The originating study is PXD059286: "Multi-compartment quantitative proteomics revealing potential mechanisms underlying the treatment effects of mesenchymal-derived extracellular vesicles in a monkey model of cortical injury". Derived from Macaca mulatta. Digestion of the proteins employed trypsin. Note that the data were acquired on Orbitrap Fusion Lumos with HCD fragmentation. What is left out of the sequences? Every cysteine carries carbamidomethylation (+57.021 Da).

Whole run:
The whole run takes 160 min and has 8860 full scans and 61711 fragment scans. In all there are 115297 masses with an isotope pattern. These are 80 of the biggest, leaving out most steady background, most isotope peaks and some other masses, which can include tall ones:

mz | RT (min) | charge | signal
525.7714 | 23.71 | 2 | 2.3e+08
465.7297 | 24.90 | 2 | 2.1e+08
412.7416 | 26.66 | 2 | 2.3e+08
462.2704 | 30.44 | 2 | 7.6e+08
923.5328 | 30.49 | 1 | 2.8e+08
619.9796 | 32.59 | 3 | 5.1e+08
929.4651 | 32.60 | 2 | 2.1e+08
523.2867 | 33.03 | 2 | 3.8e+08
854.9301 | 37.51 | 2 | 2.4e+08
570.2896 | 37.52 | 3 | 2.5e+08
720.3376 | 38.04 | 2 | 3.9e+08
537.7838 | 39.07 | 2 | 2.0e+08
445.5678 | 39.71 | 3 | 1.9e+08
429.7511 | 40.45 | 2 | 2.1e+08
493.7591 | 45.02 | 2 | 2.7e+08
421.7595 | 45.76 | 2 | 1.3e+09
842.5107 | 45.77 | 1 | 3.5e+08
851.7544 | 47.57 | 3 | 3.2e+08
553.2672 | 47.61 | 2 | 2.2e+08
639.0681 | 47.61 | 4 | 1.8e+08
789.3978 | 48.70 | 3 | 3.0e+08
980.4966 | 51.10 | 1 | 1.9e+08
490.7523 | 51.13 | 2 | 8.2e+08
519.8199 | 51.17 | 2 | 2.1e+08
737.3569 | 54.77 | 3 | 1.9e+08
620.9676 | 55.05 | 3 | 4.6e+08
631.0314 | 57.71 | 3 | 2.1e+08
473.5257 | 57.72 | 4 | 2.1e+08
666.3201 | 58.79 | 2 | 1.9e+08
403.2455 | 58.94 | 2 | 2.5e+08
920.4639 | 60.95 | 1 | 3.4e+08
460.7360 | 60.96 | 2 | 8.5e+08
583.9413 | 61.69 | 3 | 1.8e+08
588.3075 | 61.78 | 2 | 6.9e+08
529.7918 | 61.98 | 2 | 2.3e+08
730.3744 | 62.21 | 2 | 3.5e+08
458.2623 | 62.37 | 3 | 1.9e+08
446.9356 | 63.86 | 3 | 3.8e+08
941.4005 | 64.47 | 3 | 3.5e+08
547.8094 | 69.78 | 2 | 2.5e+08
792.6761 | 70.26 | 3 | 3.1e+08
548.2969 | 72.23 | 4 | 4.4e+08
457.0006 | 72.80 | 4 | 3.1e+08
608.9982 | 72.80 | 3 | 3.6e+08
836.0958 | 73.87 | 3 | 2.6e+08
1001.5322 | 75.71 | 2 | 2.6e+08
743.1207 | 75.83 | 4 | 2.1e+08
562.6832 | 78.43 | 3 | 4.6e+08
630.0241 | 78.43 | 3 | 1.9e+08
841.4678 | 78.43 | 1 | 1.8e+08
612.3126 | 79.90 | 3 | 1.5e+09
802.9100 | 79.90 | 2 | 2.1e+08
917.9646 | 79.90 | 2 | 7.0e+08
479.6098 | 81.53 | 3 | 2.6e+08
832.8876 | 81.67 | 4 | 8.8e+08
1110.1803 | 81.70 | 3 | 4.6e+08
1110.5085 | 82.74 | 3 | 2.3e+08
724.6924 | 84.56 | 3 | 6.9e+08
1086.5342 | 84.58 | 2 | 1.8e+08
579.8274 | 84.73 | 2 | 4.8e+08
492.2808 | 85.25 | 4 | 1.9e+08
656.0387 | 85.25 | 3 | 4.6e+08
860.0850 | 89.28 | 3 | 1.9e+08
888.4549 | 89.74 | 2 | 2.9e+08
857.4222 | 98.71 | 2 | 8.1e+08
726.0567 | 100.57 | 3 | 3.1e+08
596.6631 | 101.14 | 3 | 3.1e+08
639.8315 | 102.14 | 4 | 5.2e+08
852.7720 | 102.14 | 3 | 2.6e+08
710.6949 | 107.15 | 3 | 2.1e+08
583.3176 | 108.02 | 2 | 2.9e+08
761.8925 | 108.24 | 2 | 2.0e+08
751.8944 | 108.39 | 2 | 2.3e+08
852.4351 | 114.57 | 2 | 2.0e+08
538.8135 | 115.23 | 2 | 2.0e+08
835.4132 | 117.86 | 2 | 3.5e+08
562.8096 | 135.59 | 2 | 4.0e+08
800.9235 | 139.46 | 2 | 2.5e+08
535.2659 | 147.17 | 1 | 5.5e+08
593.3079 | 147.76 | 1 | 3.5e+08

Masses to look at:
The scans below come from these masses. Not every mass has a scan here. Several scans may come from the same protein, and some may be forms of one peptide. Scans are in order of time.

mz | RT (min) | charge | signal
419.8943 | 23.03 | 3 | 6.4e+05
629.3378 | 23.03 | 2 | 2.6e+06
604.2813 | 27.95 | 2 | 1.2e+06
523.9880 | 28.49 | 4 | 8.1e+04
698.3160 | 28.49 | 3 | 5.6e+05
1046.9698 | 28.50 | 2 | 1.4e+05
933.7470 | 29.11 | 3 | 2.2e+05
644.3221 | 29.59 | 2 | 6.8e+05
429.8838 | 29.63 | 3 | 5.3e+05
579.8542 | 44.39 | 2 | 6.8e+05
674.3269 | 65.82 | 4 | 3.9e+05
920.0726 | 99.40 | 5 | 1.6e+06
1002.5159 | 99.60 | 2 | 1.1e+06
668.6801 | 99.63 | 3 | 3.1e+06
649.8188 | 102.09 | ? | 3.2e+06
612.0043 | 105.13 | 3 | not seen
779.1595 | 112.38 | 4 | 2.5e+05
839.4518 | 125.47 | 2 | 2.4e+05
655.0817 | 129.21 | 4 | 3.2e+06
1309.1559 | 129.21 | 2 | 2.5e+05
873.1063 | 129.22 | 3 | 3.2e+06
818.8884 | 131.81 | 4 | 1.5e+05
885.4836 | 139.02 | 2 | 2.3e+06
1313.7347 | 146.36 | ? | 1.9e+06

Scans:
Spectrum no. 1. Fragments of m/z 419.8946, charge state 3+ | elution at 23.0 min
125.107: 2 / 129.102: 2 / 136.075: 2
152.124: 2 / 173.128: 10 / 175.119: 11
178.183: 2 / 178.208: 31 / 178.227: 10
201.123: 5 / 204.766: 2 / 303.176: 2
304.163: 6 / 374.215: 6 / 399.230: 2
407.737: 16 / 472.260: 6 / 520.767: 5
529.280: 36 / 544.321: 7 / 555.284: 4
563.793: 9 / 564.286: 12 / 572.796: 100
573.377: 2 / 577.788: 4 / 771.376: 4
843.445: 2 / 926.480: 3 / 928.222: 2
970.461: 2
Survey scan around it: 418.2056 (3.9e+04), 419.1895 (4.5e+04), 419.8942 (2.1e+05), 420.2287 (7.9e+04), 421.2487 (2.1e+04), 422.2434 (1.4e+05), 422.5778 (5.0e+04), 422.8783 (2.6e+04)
First choice: LSNENRGIAQR
Estimated confidence: confident, 99%
Assignments:
125.107: 2 [n/a] / 129.102: 2 [n/a] / 136.075: 2 [n/a]
152.124: 2 [n/a] / 173.128: 10 [a2] / 175.119: 11 [y1]
178.183: 2 [n/a] / 178.208: 31 [n/a] / 178.227: 10 [n/a]
201.123: 5 [b2] / 204.766: 2 [n/a] / 303.176: 2 [y2]
304.163: 6 [n/a] / 374.215: 6 [y3] / 399.230: 2 [n/a]
407.737: 16 [y7++] / 472.260: 6 [y8++] / 520.767: 5 [y9-NH3++]
529.280: 36 [y9++] / 544.321: 7 [y5] / 555.284: 4 [n/a]
563.793: 9 [y10-H2O++] / 564.286: 12 [y10-NH3++] / 572.796: 100 [y10++]
573.377: 2 [n/a] / 577.788: 4 [n/a] / 771.376: 4 [b7]
843.445: 2 [n/a] / 926.480: 3 [y8-NH3] / 928.222: 2 [n/a]
970.461: 2 [n/a]

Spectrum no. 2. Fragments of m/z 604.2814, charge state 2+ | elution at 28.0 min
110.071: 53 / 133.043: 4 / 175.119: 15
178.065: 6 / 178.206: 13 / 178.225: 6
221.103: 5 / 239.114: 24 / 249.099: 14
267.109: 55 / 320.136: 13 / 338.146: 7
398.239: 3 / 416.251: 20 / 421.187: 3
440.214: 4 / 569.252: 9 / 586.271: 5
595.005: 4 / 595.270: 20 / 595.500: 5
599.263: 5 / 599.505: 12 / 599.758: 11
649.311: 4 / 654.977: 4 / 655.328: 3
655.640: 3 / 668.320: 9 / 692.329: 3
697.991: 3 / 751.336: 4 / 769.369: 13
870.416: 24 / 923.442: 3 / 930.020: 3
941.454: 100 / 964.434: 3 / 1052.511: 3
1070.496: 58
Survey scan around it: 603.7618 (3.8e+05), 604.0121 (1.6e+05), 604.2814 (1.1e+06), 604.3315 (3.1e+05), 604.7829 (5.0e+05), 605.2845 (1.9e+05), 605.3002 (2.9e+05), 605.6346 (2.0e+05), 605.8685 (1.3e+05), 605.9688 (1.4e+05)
First choice: HEATTVSCFR
Estimated confidence: confident, 99%
Assignments:
110.071: 53 [imm(H)] / 133.043: 4 [imm(C(cam))] / 175.119: 15 [y1]
178.065: 6 [n/a] / 178.206: 13 [n/a] / 178.225: 6 [n/a]
221.103: 5 [n/a] / 239.114: 24 [a2] / 249.099: 14 [b2-H2O]
267.109: 55 [b2] / 320.136: 13 [b3-H2O] / 338.146: 7 [b3]
398.239: 3 [n/a] / 416.251: 20 [n/a] / 421.187: 3 [b4-H2O]
440.214: 4 [n/a] / 569.252: 9 [y4] / 586.271: 5 [n/a]
595.005: 4 [n/a] / 595.270: 20 [prec-H2O++] / 595.500: 5 [n/a]
599.263: 5 [n/a] / 599.505: 12 [n/a] / 599.758: 11 [n/a]
649.311: 4 [n/a] / 654.977: 4 [n/a] / 655.328: 3 [n/a]
655.640: 3 [n/a] / 668.320: 9 [y5] / 692.329: 3 [n/a]
697.991: 3 [n/a] / 751.336: 4 [n/a] / 769.369: 13 [y6]
870.416: 24 [y7] / 923.442: 3 [y8-H2O] / 930.020: 3 [n/a]
941.454: 100 [y8] / 964.434: 3 [n/a] / 1052.511: 3 [n/a]
1070.496: 58 [y9]

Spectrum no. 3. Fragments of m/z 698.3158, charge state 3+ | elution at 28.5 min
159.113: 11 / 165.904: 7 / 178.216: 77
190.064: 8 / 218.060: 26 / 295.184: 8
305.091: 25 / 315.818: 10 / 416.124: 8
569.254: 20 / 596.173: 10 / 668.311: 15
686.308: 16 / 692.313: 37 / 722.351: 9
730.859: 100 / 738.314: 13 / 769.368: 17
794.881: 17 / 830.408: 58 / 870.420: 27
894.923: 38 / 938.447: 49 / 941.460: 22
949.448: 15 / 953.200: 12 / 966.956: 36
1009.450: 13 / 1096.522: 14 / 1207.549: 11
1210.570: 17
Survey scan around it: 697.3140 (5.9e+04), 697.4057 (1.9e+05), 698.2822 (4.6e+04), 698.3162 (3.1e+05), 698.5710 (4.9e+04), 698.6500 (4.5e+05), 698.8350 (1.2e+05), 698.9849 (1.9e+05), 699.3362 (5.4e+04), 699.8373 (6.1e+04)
Relative to scan 2, the neutral mass is about 885.38 Da heavier. Shared peaks include that scan's y4, y5, y6, y7 and y8.
First choice: CGSEAQPRHEATTVSCFR
Estimated confidence: confident, 99%
Assignments:
159.113: 11 [n/a] / 165.904: 7 [n/a] / 178.216: 77 [n/a]
190.064: 8 [a2] / 218.060: 26 [b2] / 295.184: 8 [n/a]
305.091: 25 [b3] / 315.818: 10 [n/a] / 416.124: 8 [b4-H2O]
569.254: 20 [y4] / 596.173: 10 [n/a] / 668.311: 15 [y5]
686.308: 16 [n/a] / 692.313: 37 [prec-H2O+++] / 722.351: 9 [y12-NH3++]
730.859: 100 [y12++] / 738.314: 13 [n/a] / 769.368: 17 [y6]
794.881: 17 [y13++] / 830.408: 58 [y14++] / 870.420: 27 [y7]
894.923: 38 [y15++] / 938.447: 49 [y16++] / 941.460: 22 [y8]
949.448: 15 [n/a] / 953.200: 12 [n/a] / 966.956: 36 [y17++]
1009.450: 13 [n/a] / 1096.522: 14 [n/a] / 1207.549: 11 [y10]
1210.570: 17 [n/a]

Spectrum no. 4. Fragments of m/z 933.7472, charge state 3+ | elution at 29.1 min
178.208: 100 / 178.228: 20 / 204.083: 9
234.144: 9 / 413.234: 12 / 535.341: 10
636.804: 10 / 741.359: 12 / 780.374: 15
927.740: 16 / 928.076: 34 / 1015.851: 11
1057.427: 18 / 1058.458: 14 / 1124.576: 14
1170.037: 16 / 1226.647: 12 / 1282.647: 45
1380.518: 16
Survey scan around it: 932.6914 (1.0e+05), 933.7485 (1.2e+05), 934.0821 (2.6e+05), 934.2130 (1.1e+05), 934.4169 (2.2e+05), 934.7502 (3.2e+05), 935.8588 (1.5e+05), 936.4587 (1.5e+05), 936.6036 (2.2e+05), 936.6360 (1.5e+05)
First choice: CADDVRPQDCYHGTGEQYRGTVSK
Estimated confidence: possible, 60%
Also possible: another sequence or form (possible, 40%)
Assignments:
178.208: 100 [n/a] / 178.228: 20 [n/a] / 204.083: 9 [a2]
234.144: 9 [y2] / 413.234: 12 [n/a] / 535.341: 10 [n/a]
636.804: 10 [n/a] / 741.359: 12 [n/a] / 780.374: 15 [n/a]
927.740: 16 [prec-H2O+++] / 928.076: 34 [prec-NH3+++] / 1015.851: 11 [n/a]
1057.427: 18 [b9] / 1058.458: 14 [n/a] / 1124.576: 14 [y10]
1170.037: 16 [n/a] / 1226.647: 12 [n/a] / 1282.647: 45 [y12]
1380.518: 16 [b11]

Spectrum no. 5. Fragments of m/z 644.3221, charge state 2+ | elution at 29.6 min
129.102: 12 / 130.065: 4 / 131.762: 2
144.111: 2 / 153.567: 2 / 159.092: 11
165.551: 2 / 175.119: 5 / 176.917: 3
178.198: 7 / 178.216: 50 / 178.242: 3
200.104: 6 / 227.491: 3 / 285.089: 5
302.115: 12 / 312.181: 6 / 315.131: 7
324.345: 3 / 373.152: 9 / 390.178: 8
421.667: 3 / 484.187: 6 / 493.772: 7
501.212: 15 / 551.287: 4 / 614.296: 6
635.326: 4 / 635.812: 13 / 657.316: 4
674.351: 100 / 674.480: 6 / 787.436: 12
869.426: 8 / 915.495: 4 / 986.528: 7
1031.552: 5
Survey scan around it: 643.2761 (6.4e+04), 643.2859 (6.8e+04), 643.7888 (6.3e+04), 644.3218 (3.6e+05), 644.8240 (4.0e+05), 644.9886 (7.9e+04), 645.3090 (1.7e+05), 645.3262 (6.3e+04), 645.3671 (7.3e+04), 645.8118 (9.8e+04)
First choice: WDAQIPHQHR
Estimated confidence: confident, 99%
Assignments:
129.102: 12 [n/a] / 130.065: 4 [n/a] / 131.762: 2 [n/a]
144.111: 2 [n/a] / 153.567: 2 [n/a] / 159.092: 11 [imm(W)]
165.551: 2 [n/a] / 175.119: 5 [y1] / 176.917: 3 [n/a]
178.198: 7 [n/a] / 178.216: 50 [n/a] / 178.242: 3 [n/a]
200.104: 6 [int(AQ)] / 227.491: 3 [n/a] / 285.089: 5 [n/a]
302.115: 12 [b2] / 312.181: 6 [y2] / 315.131: 7 [int(DAQ)]
324.345: 3 [n/a] / 373.152: 9 [b3] / 390.178: 8 [n/a]
421.667: 3 [n/a] / 484.187: 6 [b4-NH3] / 493.772: 7 [y8++]
501.212: 15 [b4] / 551.287: 4 [y9++] / 614.296: 6 [b5]
635.326: 4 [n/a] / 635.812: 13 [prec-NH3++] / 657.316: 4 [n/a]
674.351: 100 [y5] / 674.480: 6 [n/a] / 787.436: 12 [y6]
869.426: 8 [n/a] / 915.495: 4 [y7] / 986.528: 7 [y8]
1031.552: 5 [n/a]

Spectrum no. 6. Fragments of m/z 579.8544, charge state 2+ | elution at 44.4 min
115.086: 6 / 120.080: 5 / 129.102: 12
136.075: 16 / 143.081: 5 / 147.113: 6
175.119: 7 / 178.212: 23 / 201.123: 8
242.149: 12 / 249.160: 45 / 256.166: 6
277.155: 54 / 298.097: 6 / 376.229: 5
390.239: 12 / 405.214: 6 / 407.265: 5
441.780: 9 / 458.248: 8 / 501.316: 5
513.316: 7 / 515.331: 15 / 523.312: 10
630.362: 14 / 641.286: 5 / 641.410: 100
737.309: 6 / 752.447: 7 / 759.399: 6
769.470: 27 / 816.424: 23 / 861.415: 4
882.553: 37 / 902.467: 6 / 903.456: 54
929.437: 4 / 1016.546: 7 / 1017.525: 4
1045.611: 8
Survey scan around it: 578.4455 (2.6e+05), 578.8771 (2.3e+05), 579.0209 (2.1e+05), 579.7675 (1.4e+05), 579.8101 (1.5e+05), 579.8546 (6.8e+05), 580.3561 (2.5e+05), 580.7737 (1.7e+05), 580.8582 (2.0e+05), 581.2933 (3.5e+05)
First choice: IYLQPGRLAK
Estimated confidence: confident, 99%
Assignments:
115.086: 6 [n/a] / 120.080: 5 [n/a] / 129.102: 12 [y1-H2O]
136.075: 16 [imm(Y)] / 143.081: 5 [n/a] / 147.113: 6 [y1]
175.119: 7 [n/a] / 178.212: 23 [n/a] / 201.123: 8 [y2-NH3]
242.149: 12 [int(LQ)] / 249.160: 45 [a2] / 256.166: 6 [n/a]
277.155: 54 [b2] / 298.097: 6 [n/a] / 376.229: 5 [n/a]
390.239: 12 [b3] / 405.214: 6 [int(YLQ)] / 407.265: 5 [n/a]
441.780: 9 [y8++] / 458.248: 8 [n/a] / 501.316: 5 [n/a]
513.316: 7 [n/a] / 515.331: 15 [n/a] / 523.312: 10 [y9++]
630.362: 14 [n/a] / 641.286: 5 [n/a] / 641.410: 100 [y6]
737.309: 6 [n/a] / 752.447: 7 [y7-NH3] / 759.399: 6 [n/a]
769.470: 27 [y7] / 816.424: 23 [n/a] / 861.415: 4 [n/a]
882.553: 37 [y8] / 902.467: 6 [n/a] / 903.456: 54 [n/a]
929.437: 4 [n/a] / 1016.546: 7 [n/a] / 1017.525: 4 [n/a]
1045.611: 8 [y9]

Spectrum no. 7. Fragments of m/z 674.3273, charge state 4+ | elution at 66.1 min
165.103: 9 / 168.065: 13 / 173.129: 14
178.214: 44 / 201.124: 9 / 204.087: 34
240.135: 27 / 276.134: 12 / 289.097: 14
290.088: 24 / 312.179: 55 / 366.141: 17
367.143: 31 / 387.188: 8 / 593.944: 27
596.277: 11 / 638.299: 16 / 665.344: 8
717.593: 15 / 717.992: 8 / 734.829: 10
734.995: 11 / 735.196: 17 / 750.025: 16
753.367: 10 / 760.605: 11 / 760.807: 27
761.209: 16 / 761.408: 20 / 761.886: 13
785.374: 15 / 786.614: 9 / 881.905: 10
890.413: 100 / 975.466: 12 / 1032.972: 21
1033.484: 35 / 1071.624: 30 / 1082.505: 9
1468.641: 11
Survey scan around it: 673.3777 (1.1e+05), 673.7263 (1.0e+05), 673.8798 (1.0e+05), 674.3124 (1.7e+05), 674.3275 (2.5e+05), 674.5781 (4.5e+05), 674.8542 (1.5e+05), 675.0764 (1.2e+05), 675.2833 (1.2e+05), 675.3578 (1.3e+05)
First choice: GTVATTVDGLPCQAWSHKFPNDHR
Estimated confidence: probable, 90%
Assignments:
165.103: 9 [n/a] / 168.065: 13 [n/a] / 173.129: 14 [int(TV-CO)]
178.214: 44 [n/a] / 201.124: 9 [int(TV)] / 204.087: 34 [n/a]
240.135: 27 [b3-H2O] / 276.134: 12 [n/a] / 289.097: 14 [int(CQ)]
290.088: 24 [n/a] / 312.179: 55 [y2] / 366.141: 17 [n/a]
367.143: 31 [n/a] / 387.188: 8 [n/a] / 593.944: 27 [y14+++]
596.277: 11 [n/a] / 638.299: 16 [y5] / 665.344: 8 [n/a]
717.593: 15 [n/a] / 717.992: 8 [n/a] / 734.829: 10 [n/a]
734.995: 11 [n/a] / 735.196: 17 [n/a] / 750.025: 16 [n/a]
753.367: 10 [y12-NH3++] / 760.605: 11 [n/a] / 760.807: 27 [n/a]
761.209: 16 [n/a] / 761.408: 20 [n/a] / 761.886: 13 [n/a]
785.374: 15 [y6] / 786.614: 9 [n/a] / 881.905: 10 [y14-NH3++]
890.413: 100 [y14++] / 975.466: 12 [y16++] / 1032.972: 21 [y17++]
1033.484: 35 [y8-NH3] / 1071.624: 30 [n/a] / 1082.505: 9 [y18++]
1468.641: 11 [n/a]

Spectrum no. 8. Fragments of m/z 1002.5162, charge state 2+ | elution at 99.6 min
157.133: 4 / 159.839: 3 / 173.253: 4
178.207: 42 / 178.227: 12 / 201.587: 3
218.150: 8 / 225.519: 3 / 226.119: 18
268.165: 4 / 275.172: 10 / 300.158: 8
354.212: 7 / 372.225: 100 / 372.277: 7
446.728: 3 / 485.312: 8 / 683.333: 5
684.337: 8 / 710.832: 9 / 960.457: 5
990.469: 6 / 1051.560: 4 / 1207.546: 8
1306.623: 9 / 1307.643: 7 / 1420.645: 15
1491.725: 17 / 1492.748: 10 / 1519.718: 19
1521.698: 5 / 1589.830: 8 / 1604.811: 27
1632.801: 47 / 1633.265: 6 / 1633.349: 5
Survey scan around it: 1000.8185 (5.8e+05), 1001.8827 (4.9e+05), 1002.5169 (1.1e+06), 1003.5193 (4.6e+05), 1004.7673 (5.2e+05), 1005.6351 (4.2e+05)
First choice: ALDMENFRTEVNVLPGAK
Estimated confidence: probable, 90%
Assignments:
157.133: 4 [a2] / 159.839: 3 [n/a] / 173.253: 4 [n/a]
178.207: 42 [n/a] / 178.227: 12 [n/a] / 201.587: 3 [n/a]
218.150: 8 [y2] / 225.519: 3 [n/a] / 226.119: 18 [int(PGA)]
268.165: 4 [int(LPG)] / 275.172: 10 [y3] / 300.158: 8 [b3]
354.212: 7 [y4-H2O] / 372.225: 100 [y4] / 372.277: 7 [n/a]
446.728: 3 [n/a] / 485.312: 8 [y5] / 683.333: 5 [n/a]
684.337: 8 [n/a] / 710.832: 9 [b12++] / 960.457: 5 [n/a]
990.469: 6 [n/a] / 1051.560: 4 [n/a] / 1207.546: 8 [b10]
1306.623: 9 [b11] / 1307.643: 7 [n/a] / 1420.645: 15 [b12]
1491.725: 17 [a13] / 1492.748: 10 [n/a] / 1519.718: 19 [b13]
1521.698: 5 [n/a] / 1589.830: 8 [n/a] / 1604.811: 27 [a14]
1632.801: 47 [b14] / 1633.265: 6 [n/a] / 1633.349: 5 [n/a]

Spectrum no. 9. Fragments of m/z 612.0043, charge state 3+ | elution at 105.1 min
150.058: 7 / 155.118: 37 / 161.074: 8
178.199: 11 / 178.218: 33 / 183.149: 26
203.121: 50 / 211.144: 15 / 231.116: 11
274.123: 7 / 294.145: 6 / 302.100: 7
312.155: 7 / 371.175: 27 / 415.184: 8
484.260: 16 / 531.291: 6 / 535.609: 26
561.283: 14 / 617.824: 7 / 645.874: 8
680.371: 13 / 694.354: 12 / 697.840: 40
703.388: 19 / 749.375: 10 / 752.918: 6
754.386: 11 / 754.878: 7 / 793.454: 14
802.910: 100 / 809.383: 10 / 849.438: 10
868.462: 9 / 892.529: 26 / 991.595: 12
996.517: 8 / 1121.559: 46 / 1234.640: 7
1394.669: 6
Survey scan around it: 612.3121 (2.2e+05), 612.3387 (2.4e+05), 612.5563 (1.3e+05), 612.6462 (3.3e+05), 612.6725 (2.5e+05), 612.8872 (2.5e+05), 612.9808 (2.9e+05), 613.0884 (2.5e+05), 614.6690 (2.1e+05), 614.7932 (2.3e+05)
First choice: ETVVDGELVVLYDVKR
Estimated confidence: probable, 90%
Assignments:
150.058: 7 [n/a] / 155.118: 37 [n/a] / 161.074: 8 [n/a]
178.199: 11 [n/a] / 178.218: 33 [n/a] / 183.149: 26 [n/a]
203.121: 50 [n/a] / 211.144: 15 [n/a] / 231.116: 11 [n/a]
274.123: 7 [n/a] / 294.145: 6 [n/a] / 302.100: 7 [n/a]
312.155: 7 [b3-H2O] / 371.175: 27 [n/a] / 415.184: 8 [n/a]
484.260: 16 [n/a] / 531.291: 6 [n/a] / 535.609: 26 [n/a]
561.283: 14 [n/a] / 617.824: 7 [n/a] / 645.874: 8 [y11++]
680.371: 13 [y5] / 694.354: 12 [n/a] / 697.840: 40 [n/a]
703.388: 19 [y12++] / 749.375: 10 [n/a] / 752.918: 6 [y13++]
754.386: 11 [n/a] / 754.878: 7 [n/a] / 793.454: 14 [y6]
802.910: 100 [n/a] / 809.383: 10 [n/a] / 849.438: 10 [n/a]
868.462: 9 [n/a] / 892.529: 26 [y7] / 991.595: 12 [y8]
996.517: 8 [n/a] / 1121.559: 46 [n/a] / 1234.640: 7 [n/a]
1394.669: 6 [n/a]
Likely co-fragmented peptide: VMPICLPSKDYAEVGR, 3+, precursor 612.31. Ions: b2 231.116, y5 531.291, y6 694.354, y7 809.383, y10 1121.559, y11 1234.640, y12 1394.669

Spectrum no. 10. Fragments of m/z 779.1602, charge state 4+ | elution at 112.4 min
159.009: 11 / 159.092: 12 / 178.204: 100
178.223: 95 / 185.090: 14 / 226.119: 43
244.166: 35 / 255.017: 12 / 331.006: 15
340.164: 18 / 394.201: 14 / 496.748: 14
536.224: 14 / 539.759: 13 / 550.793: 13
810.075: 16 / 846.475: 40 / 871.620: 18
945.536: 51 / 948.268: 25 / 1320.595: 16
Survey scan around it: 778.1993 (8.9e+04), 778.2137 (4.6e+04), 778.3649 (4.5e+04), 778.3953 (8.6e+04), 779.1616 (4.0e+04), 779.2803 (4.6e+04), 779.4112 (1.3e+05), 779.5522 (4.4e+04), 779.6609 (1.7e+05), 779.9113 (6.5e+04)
First choice: MATTMIQSKVVNNSPQPQNVVFDVQIPK
Estimated confidence: possible, 60%
Also possible: another sequence or form (possible, 40%)
Assignments:
159.009: 11 [n/a] / 159.092: 12 [n/a] / 178.204: 100 [n/a]
178.223: 95 [n/a] / 185.090: 14 [n/a] / 226.119: 43 [n/a]
244.166: 35 [y2] / 255.017: 12 [n/a] / 331.006: 15 [n/a]
340.164: 18 [int(PQN)] / 394.201: 14 [n/a] / 496.748: 14 [b9++]
536.224: 14 [b5] / 539.759: 13 [n/a] / 550.793: 13 [n/a]
810.075: 16 [n/a] / 846.475: 40 [y7] / 871.620: 18 [n/a]
945.536: 51 [y8] / 948.268: 25 [n/a] / 1320.595: 16 [n/a]

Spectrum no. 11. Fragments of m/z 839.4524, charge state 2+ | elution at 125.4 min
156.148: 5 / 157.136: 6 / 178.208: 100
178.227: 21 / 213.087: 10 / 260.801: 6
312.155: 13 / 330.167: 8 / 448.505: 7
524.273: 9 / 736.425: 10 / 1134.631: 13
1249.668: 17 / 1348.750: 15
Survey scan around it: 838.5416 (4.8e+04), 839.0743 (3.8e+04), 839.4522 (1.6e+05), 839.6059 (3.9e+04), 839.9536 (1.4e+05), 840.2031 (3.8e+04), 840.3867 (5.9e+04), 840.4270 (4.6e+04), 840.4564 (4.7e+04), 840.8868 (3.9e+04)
First choice: ETVVDGELVVLYDVK
Estimated confidence: probable, 90%
Assignments:
156.148: 5 [n/a] / 157.136: 6 [n/a] / 178.208: 100 [n/a]
178.227: 21 [n/a] / 213.087: 10 [b2-H2O] / 260.801: 6 [n/a]
312.155: 13 [b3-H2O] / 330.167: 8 [b3] / 448.505: 7 [n/a]
524.273: 9 [y4] / 736.425: 10 [y6] / 1134.631: 13 [n/a]
1249.668: 17 [y11] / 1348.750: 15 [y12]

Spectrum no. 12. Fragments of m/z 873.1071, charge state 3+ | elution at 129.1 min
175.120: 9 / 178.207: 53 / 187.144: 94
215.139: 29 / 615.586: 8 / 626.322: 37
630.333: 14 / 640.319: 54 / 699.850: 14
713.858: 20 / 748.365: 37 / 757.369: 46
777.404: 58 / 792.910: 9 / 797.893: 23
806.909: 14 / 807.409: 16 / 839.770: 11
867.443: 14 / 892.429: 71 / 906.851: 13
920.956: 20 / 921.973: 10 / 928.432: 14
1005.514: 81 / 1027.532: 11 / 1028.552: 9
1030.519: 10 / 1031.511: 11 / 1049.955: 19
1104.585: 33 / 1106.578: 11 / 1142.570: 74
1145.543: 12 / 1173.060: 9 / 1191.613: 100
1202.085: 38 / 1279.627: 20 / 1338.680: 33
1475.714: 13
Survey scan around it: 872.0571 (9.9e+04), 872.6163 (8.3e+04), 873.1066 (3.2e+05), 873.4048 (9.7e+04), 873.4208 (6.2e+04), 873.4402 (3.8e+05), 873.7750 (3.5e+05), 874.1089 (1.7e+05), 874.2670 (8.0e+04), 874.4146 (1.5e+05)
First choice: TILDDLRAEDHFSVIDFNQNVR
Estimated confidence: confident, 99%
Assignments:
175.120: 9 [y1] / 178.207: 53 [n/a] / 187.144: 94 [a2]
215.139: 29 [b2] / 615.586: 8 [n/a] / 626.322: 37 [n/a]
630.333: 14 [y5] / 640.319: 54 [b11++] / 699.850: 14 [n/a]
713.858: 20 [b12++] / 748.365: 37 [b13-H2O++] / 757.369: 46 [b13++]
777.404: 58 [y6] / 792.910: 9 [n/a] / 797.893: 23 [b14-H2O++]
806.909: 14 [b14++] / 807.409: 16 [b14++ iso1] / 839.770: 11 [n/a]
867.443: 14 [n/a] / 892.429: 71 [y7] / 906.851: 13 [n/a]
920.956: 20 [b16++] / 921.973: 10 [n/a] / 928.432: 14 [n/a]
1005.514: 81 [y8] / 1027.532: 11 [b9] / 1028.552: 9 [n/a]
1030.519: 10 [y17++] / 1031.511: 11 [n/a] / 1049.955: 19 [n/a]
1104.585: 33 [y9] / 1106.578: 11 [n/a] / 1142.570: 74 [b10]
1145.543: 12 [y19++] / 1173.060: 9 [n/a] / 1191.613: 100 [y10]
1202.085: 38 [y20++] / 1279.627: 20 [b11] / 1338.680: 33 [y11]
1475.714: 13 [n/a]

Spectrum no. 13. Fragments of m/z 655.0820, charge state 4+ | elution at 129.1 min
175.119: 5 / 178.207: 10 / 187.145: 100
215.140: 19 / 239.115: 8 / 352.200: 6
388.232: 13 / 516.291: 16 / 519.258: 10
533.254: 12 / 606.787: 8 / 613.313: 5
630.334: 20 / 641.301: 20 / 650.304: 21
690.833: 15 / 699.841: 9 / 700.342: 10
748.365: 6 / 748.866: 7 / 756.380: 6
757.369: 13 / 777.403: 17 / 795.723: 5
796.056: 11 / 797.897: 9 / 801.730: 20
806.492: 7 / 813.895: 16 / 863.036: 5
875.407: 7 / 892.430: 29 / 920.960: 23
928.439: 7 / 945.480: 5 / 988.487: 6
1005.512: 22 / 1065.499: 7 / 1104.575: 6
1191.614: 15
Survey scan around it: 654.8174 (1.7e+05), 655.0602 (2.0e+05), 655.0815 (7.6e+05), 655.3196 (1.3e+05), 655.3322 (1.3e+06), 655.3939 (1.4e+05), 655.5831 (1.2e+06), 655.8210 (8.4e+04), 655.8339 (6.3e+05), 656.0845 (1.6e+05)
Same neutral mass as scan 12, in a different charge state and at about the same time. Shared peaks include that scan's b16++, y1, y5, y6, y7, y8, y9 and y10.
First choice: TILDDLRAEDHFSVIDFNQNVR
Estimated confidence: probable, 90%
Assignments:
175.119: 5 [y1] / 178.207: 10 [n/a] / 187.145: 100 [a2]
215.140: 19 [b2] / 239.115: 8 [n/a] / 352.200: 6 [n/a]
388.232: 13 [y3] / 516.291: 16 [y4] / 519.258: 10 [n/a]
533.254: 12 [n/a] / 606.787: 8 [n/a] / 613.313: 5 [y5-NH3]
630.334: 20 [y5] / 641.301: 20 [n/a] / 650.304: 21 [n/a]
690.833: 15 [n/a] / 699.841: 9 [n/a] / 700.342: 10 [n/a]
748.365: 6 [b13-H2O++] / 748.866: 7 [b13-H2O++ iso1] / 756.380: 6 [n/a]
757.369: 13 [b13++] / 777.403: 17 [y6] / 795.723: 5 [n/a]
796.056: 11 [n/a] / 797.897: 9 [b14-H2O++] / 801.730: 20 [y20+++]
806.492: 7 [n/a] / 813.895: 16 [n/a] / 863.036: 5 [n/a]
875.407: 7 [y7-NH3] / 892.430: 29 [y7] / 920.960: 23 [b16++]
928.439: 7 [n/a] / 945.480: 5 [n/a] / 988.487: 6 [y8-NH3]
1005.512: 22 [y8] / 1065.499: 7 [n/a] / 1104.575: 6 [y9]
1191.614: 15 [y10]

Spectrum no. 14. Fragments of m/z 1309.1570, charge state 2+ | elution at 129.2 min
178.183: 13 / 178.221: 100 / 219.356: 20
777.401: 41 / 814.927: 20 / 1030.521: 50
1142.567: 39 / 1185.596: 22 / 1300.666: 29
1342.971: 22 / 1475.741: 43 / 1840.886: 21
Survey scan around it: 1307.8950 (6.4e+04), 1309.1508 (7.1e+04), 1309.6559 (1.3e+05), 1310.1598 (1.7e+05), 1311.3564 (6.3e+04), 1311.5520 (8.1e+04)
The same neutral mass as scan 12, in a different charge state and at about the same time. Recurring here: scan 12's b10, y6 and y17++.
First choice: TILDDLRAEDHFSVIDFNQNVR
Estimated confidence: possible, 60%
Also possible: another sequence or form (possible, 40%)
Assignments:
178.183: 13 [n/a] / 178.221: 100 [n/a] / 219.356: 20 [n/a]
777.401: 41 [y6] / 814.927: 20 [n/a] / 1030.521: 50 [y17++]
1142.567: 39 [b10] / 1185.596: 22 [n/a] / 1300.666: 29 [n/a]
1342.971: 22 [n/a] / 1475.741: 43 [y12] / 1840.886: 21 [n/a]

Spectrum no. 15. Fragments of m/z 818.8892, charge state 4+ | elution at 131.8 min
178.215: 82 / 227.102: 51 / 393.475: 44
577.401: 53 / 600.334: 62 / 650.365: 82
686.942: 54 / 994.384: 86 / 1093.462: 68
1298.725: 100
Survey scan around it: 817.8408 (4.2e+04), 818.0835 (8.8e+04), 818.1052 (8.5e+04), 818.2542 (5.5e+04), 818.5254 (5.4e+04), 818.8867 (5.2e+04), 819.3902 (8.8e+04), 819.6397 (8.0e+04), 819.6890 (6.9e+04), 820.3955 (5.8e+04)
First choice: GTELQHLLHAVVPEPWQEDVSDAEECAGR
Estimated confidence: possible, 60%
Also possible: another sequence or form (possible, 40%)
Assignments:
178.215: 82 [n/a] / 227.102: 51 [int(PE)] / 393.475: 44 [n/a]
577.401: 53 [n/a] / 600.334: 62 [b11++] / 650.365: 82 [n/a]
686.942: 54 [n/a] / 994.384: 86 [y9] / 1093.462: 68 [y10]
1298.725: 100 [b12]

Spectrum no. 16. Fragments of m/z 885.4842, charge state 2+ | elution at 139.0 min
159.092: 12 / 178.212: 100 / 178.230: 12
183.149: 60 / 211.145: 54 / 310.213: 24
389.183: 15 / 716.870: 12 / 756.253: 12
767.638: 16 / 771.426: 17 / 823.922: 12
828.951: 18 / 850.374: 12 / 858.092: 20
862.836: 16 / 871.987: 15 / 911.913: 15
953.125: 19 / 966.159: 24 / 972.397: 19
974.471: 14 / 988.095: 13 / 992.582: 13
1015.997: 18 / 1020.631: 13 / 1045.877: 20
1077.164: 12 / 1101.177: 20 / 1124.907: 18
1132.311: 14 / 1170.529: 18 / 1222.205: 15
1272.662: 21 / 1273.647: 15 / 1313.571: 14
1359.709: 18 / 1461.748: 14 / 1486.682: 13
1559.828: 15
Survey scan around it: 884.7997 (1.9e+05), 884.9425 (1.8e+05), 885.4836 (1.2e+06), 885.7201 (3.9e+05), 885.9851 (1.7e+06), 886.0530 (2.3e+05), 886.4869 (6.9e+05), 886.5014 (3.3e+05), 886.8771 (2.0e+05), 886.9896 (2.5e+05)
First choice: LPVNGFRSYVDLYVK
Estimated confidence: possible, 60%
Also possible: another sequence or form (possible, 40%)
Assignments:
159.092: 12 [n/a] / 178.212: 100 [n/a] / 178.230: 12 [n/a]
183.149: 60 [a2] / 211.145: 54 [b2] / 310.213: 24 [b3]
389.183: 15 [n/a] / 716.870: 12 [n/a] / 756.253: 12 [n/a]
767.638: 16 [n/a] / 771.426: 17 [n/a] / 823.922: 12 [n/a]
828.951: 18 [y14++] / 850.374: 12 [n/a] / 858.092: 20 [n/a]
862.836: 16 [n/a] / 871.987: 15 [n/a] / 911.913: 15 [n/a]
953.125: 19 [n/a] / 966.159: 24 [n/a] / 972.397: 19 [n/a]
974.471: 14 [n/a] / 988.095: 13 [n/a] / 992.582: 13 [n/a]
1015.997: 18 [n/a] / 1020.631: 13 [n/a] / 1045.877: 20 [n/a]
1077.164: 12 [n/a] / 1101.177: 20 [n/a] / 1124.907: 18 [n/a]
1132.311: 14 [n/a] / 1170.529: 18 [n/a] / 1222.205: 15 [n/a]
1272.662: 21 [y10-NH3] / 1273.647: 15 [n/a] / 1313.571: 14 [n/a]
1359.709: 18 [n/a] / 1461.748: 14 [n/a] / 1486.682: 13 [n/a]
1559.828: 15 [y13]

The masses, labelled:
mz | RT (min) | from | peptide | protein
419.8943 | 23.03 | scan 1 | LSNENRGIAQR | Inter-alpha-trypsin inhibitor heavy chain 2 (G7N1J8)
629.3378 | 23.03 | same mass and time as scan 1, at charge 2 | LSNENRGIAQR | Inter-alpha-trypsin inhibitor heavy chain 2 (G7N1J8)
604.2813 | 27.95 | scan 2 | HEATTVSCFR | MST1
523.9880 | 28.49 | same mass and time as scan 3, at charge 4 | CGSEAQPRHEATTVSCFR | MST1
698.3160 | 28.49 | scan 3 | CGSEAQPRHEATTVSCFR | MST1
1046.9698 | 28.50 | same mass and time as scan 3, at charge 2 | CGSEAQPRHEATTVSCFR | MST1
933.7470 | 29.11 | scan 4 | CADDVRPQDCYHGTGEQYRGTVSK (uncertain) | MST1, if the peptide is right
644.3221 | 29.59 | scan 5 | WDAQIPHQHR | MST1
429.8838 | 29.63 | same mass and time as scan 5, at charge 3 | WDAQIPHQHR | MST1
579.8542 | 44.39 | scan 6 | IYLQPGRLAK | Inter-alpha-trypsin inhibitor heavy chain 2 (G7N1J8)
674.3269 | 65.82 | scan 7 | GTVATTVDGLPCQAWSHKFPNDHR | MST1
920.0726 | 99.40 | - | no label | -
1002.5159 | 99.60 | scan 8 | ALDMENFRTEVNVLPGAK | Inter-alpha-trypsin inhibitor heavy chain 2 (G7N1J8)
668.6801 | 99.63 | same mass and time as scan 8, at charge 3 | ALDMENFRTEVNVLPGAK | Inter-alpha-trypsin inhibitor heavy chain 2 (G7N1J8)
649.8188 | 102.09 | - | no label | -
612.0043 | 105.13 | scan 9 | ETVVDGELVVLYDVKR | Inter-alpha-trypsin inhibitor heavy chain 2 (G7N1J8)
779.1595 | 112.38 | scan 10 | MATTMIQSKVVNNSPQPQNVVFDVQIPK (uncertain) | Inter-alpha-trypsin inhibitor heavy chain 2 (G7N1J8), if the peptide is right
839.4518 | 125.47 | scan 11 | ETVVDGELVVLYDVK | Inter-alpha-trypsin inhibitor heavy chain 2 (G7N1J8)
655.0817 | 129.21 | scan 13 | TILDDLRAEDHFSVIDFNQNVR | Inter-alpha-trypsin inhibitor heavy chain 2 (G7N1J8)
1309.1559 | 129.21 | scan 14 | TILDDLRAEDHFSVIDFNQNVR (uncertain) | Inter-alpha-trypsin inhibitor heavy chain 2 (G7N1J8), if the peptide is right
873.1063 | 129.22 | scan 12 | TILDDLRAEDHFSVIDFNQNVR | Inter-alpha-trypsin inhibitor heavy chain 2 (G7N1J8)
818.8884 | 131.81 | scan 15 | GTELQHLLHAVVPEPWQEDVSDAEECAGR (uncertain) | MST1, if the peptide is right
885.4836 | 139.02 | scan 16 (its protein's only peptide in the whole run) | LPVNGFRSYVDLYVK (uncertain) | TOP2B, if the peptide is right (rests on one peptide)
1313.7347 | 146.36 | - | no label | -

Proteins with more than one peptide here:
- Scans 1, 6, 8, 9, 11, 12 and 13: 6 peptides of Inter-alpha-trypsin inhibitor heavy chain 2 (EGK_19441, G7N1J8). These scans cover residues 159-176, 198-207, 266-281, 335-356 and 467-477 of its 947 residues. Scans 10 and 14 may belong here too.
- Scans 2, 3, 5 and 7: 4 peptides of Hepatocyte growth factor-like protein (MST1, A0A5F7ZVA6). These scans cover residues 134-157, 282-299 and 321-330 of its 725 residues. Scans 4 and 15 may belong here too.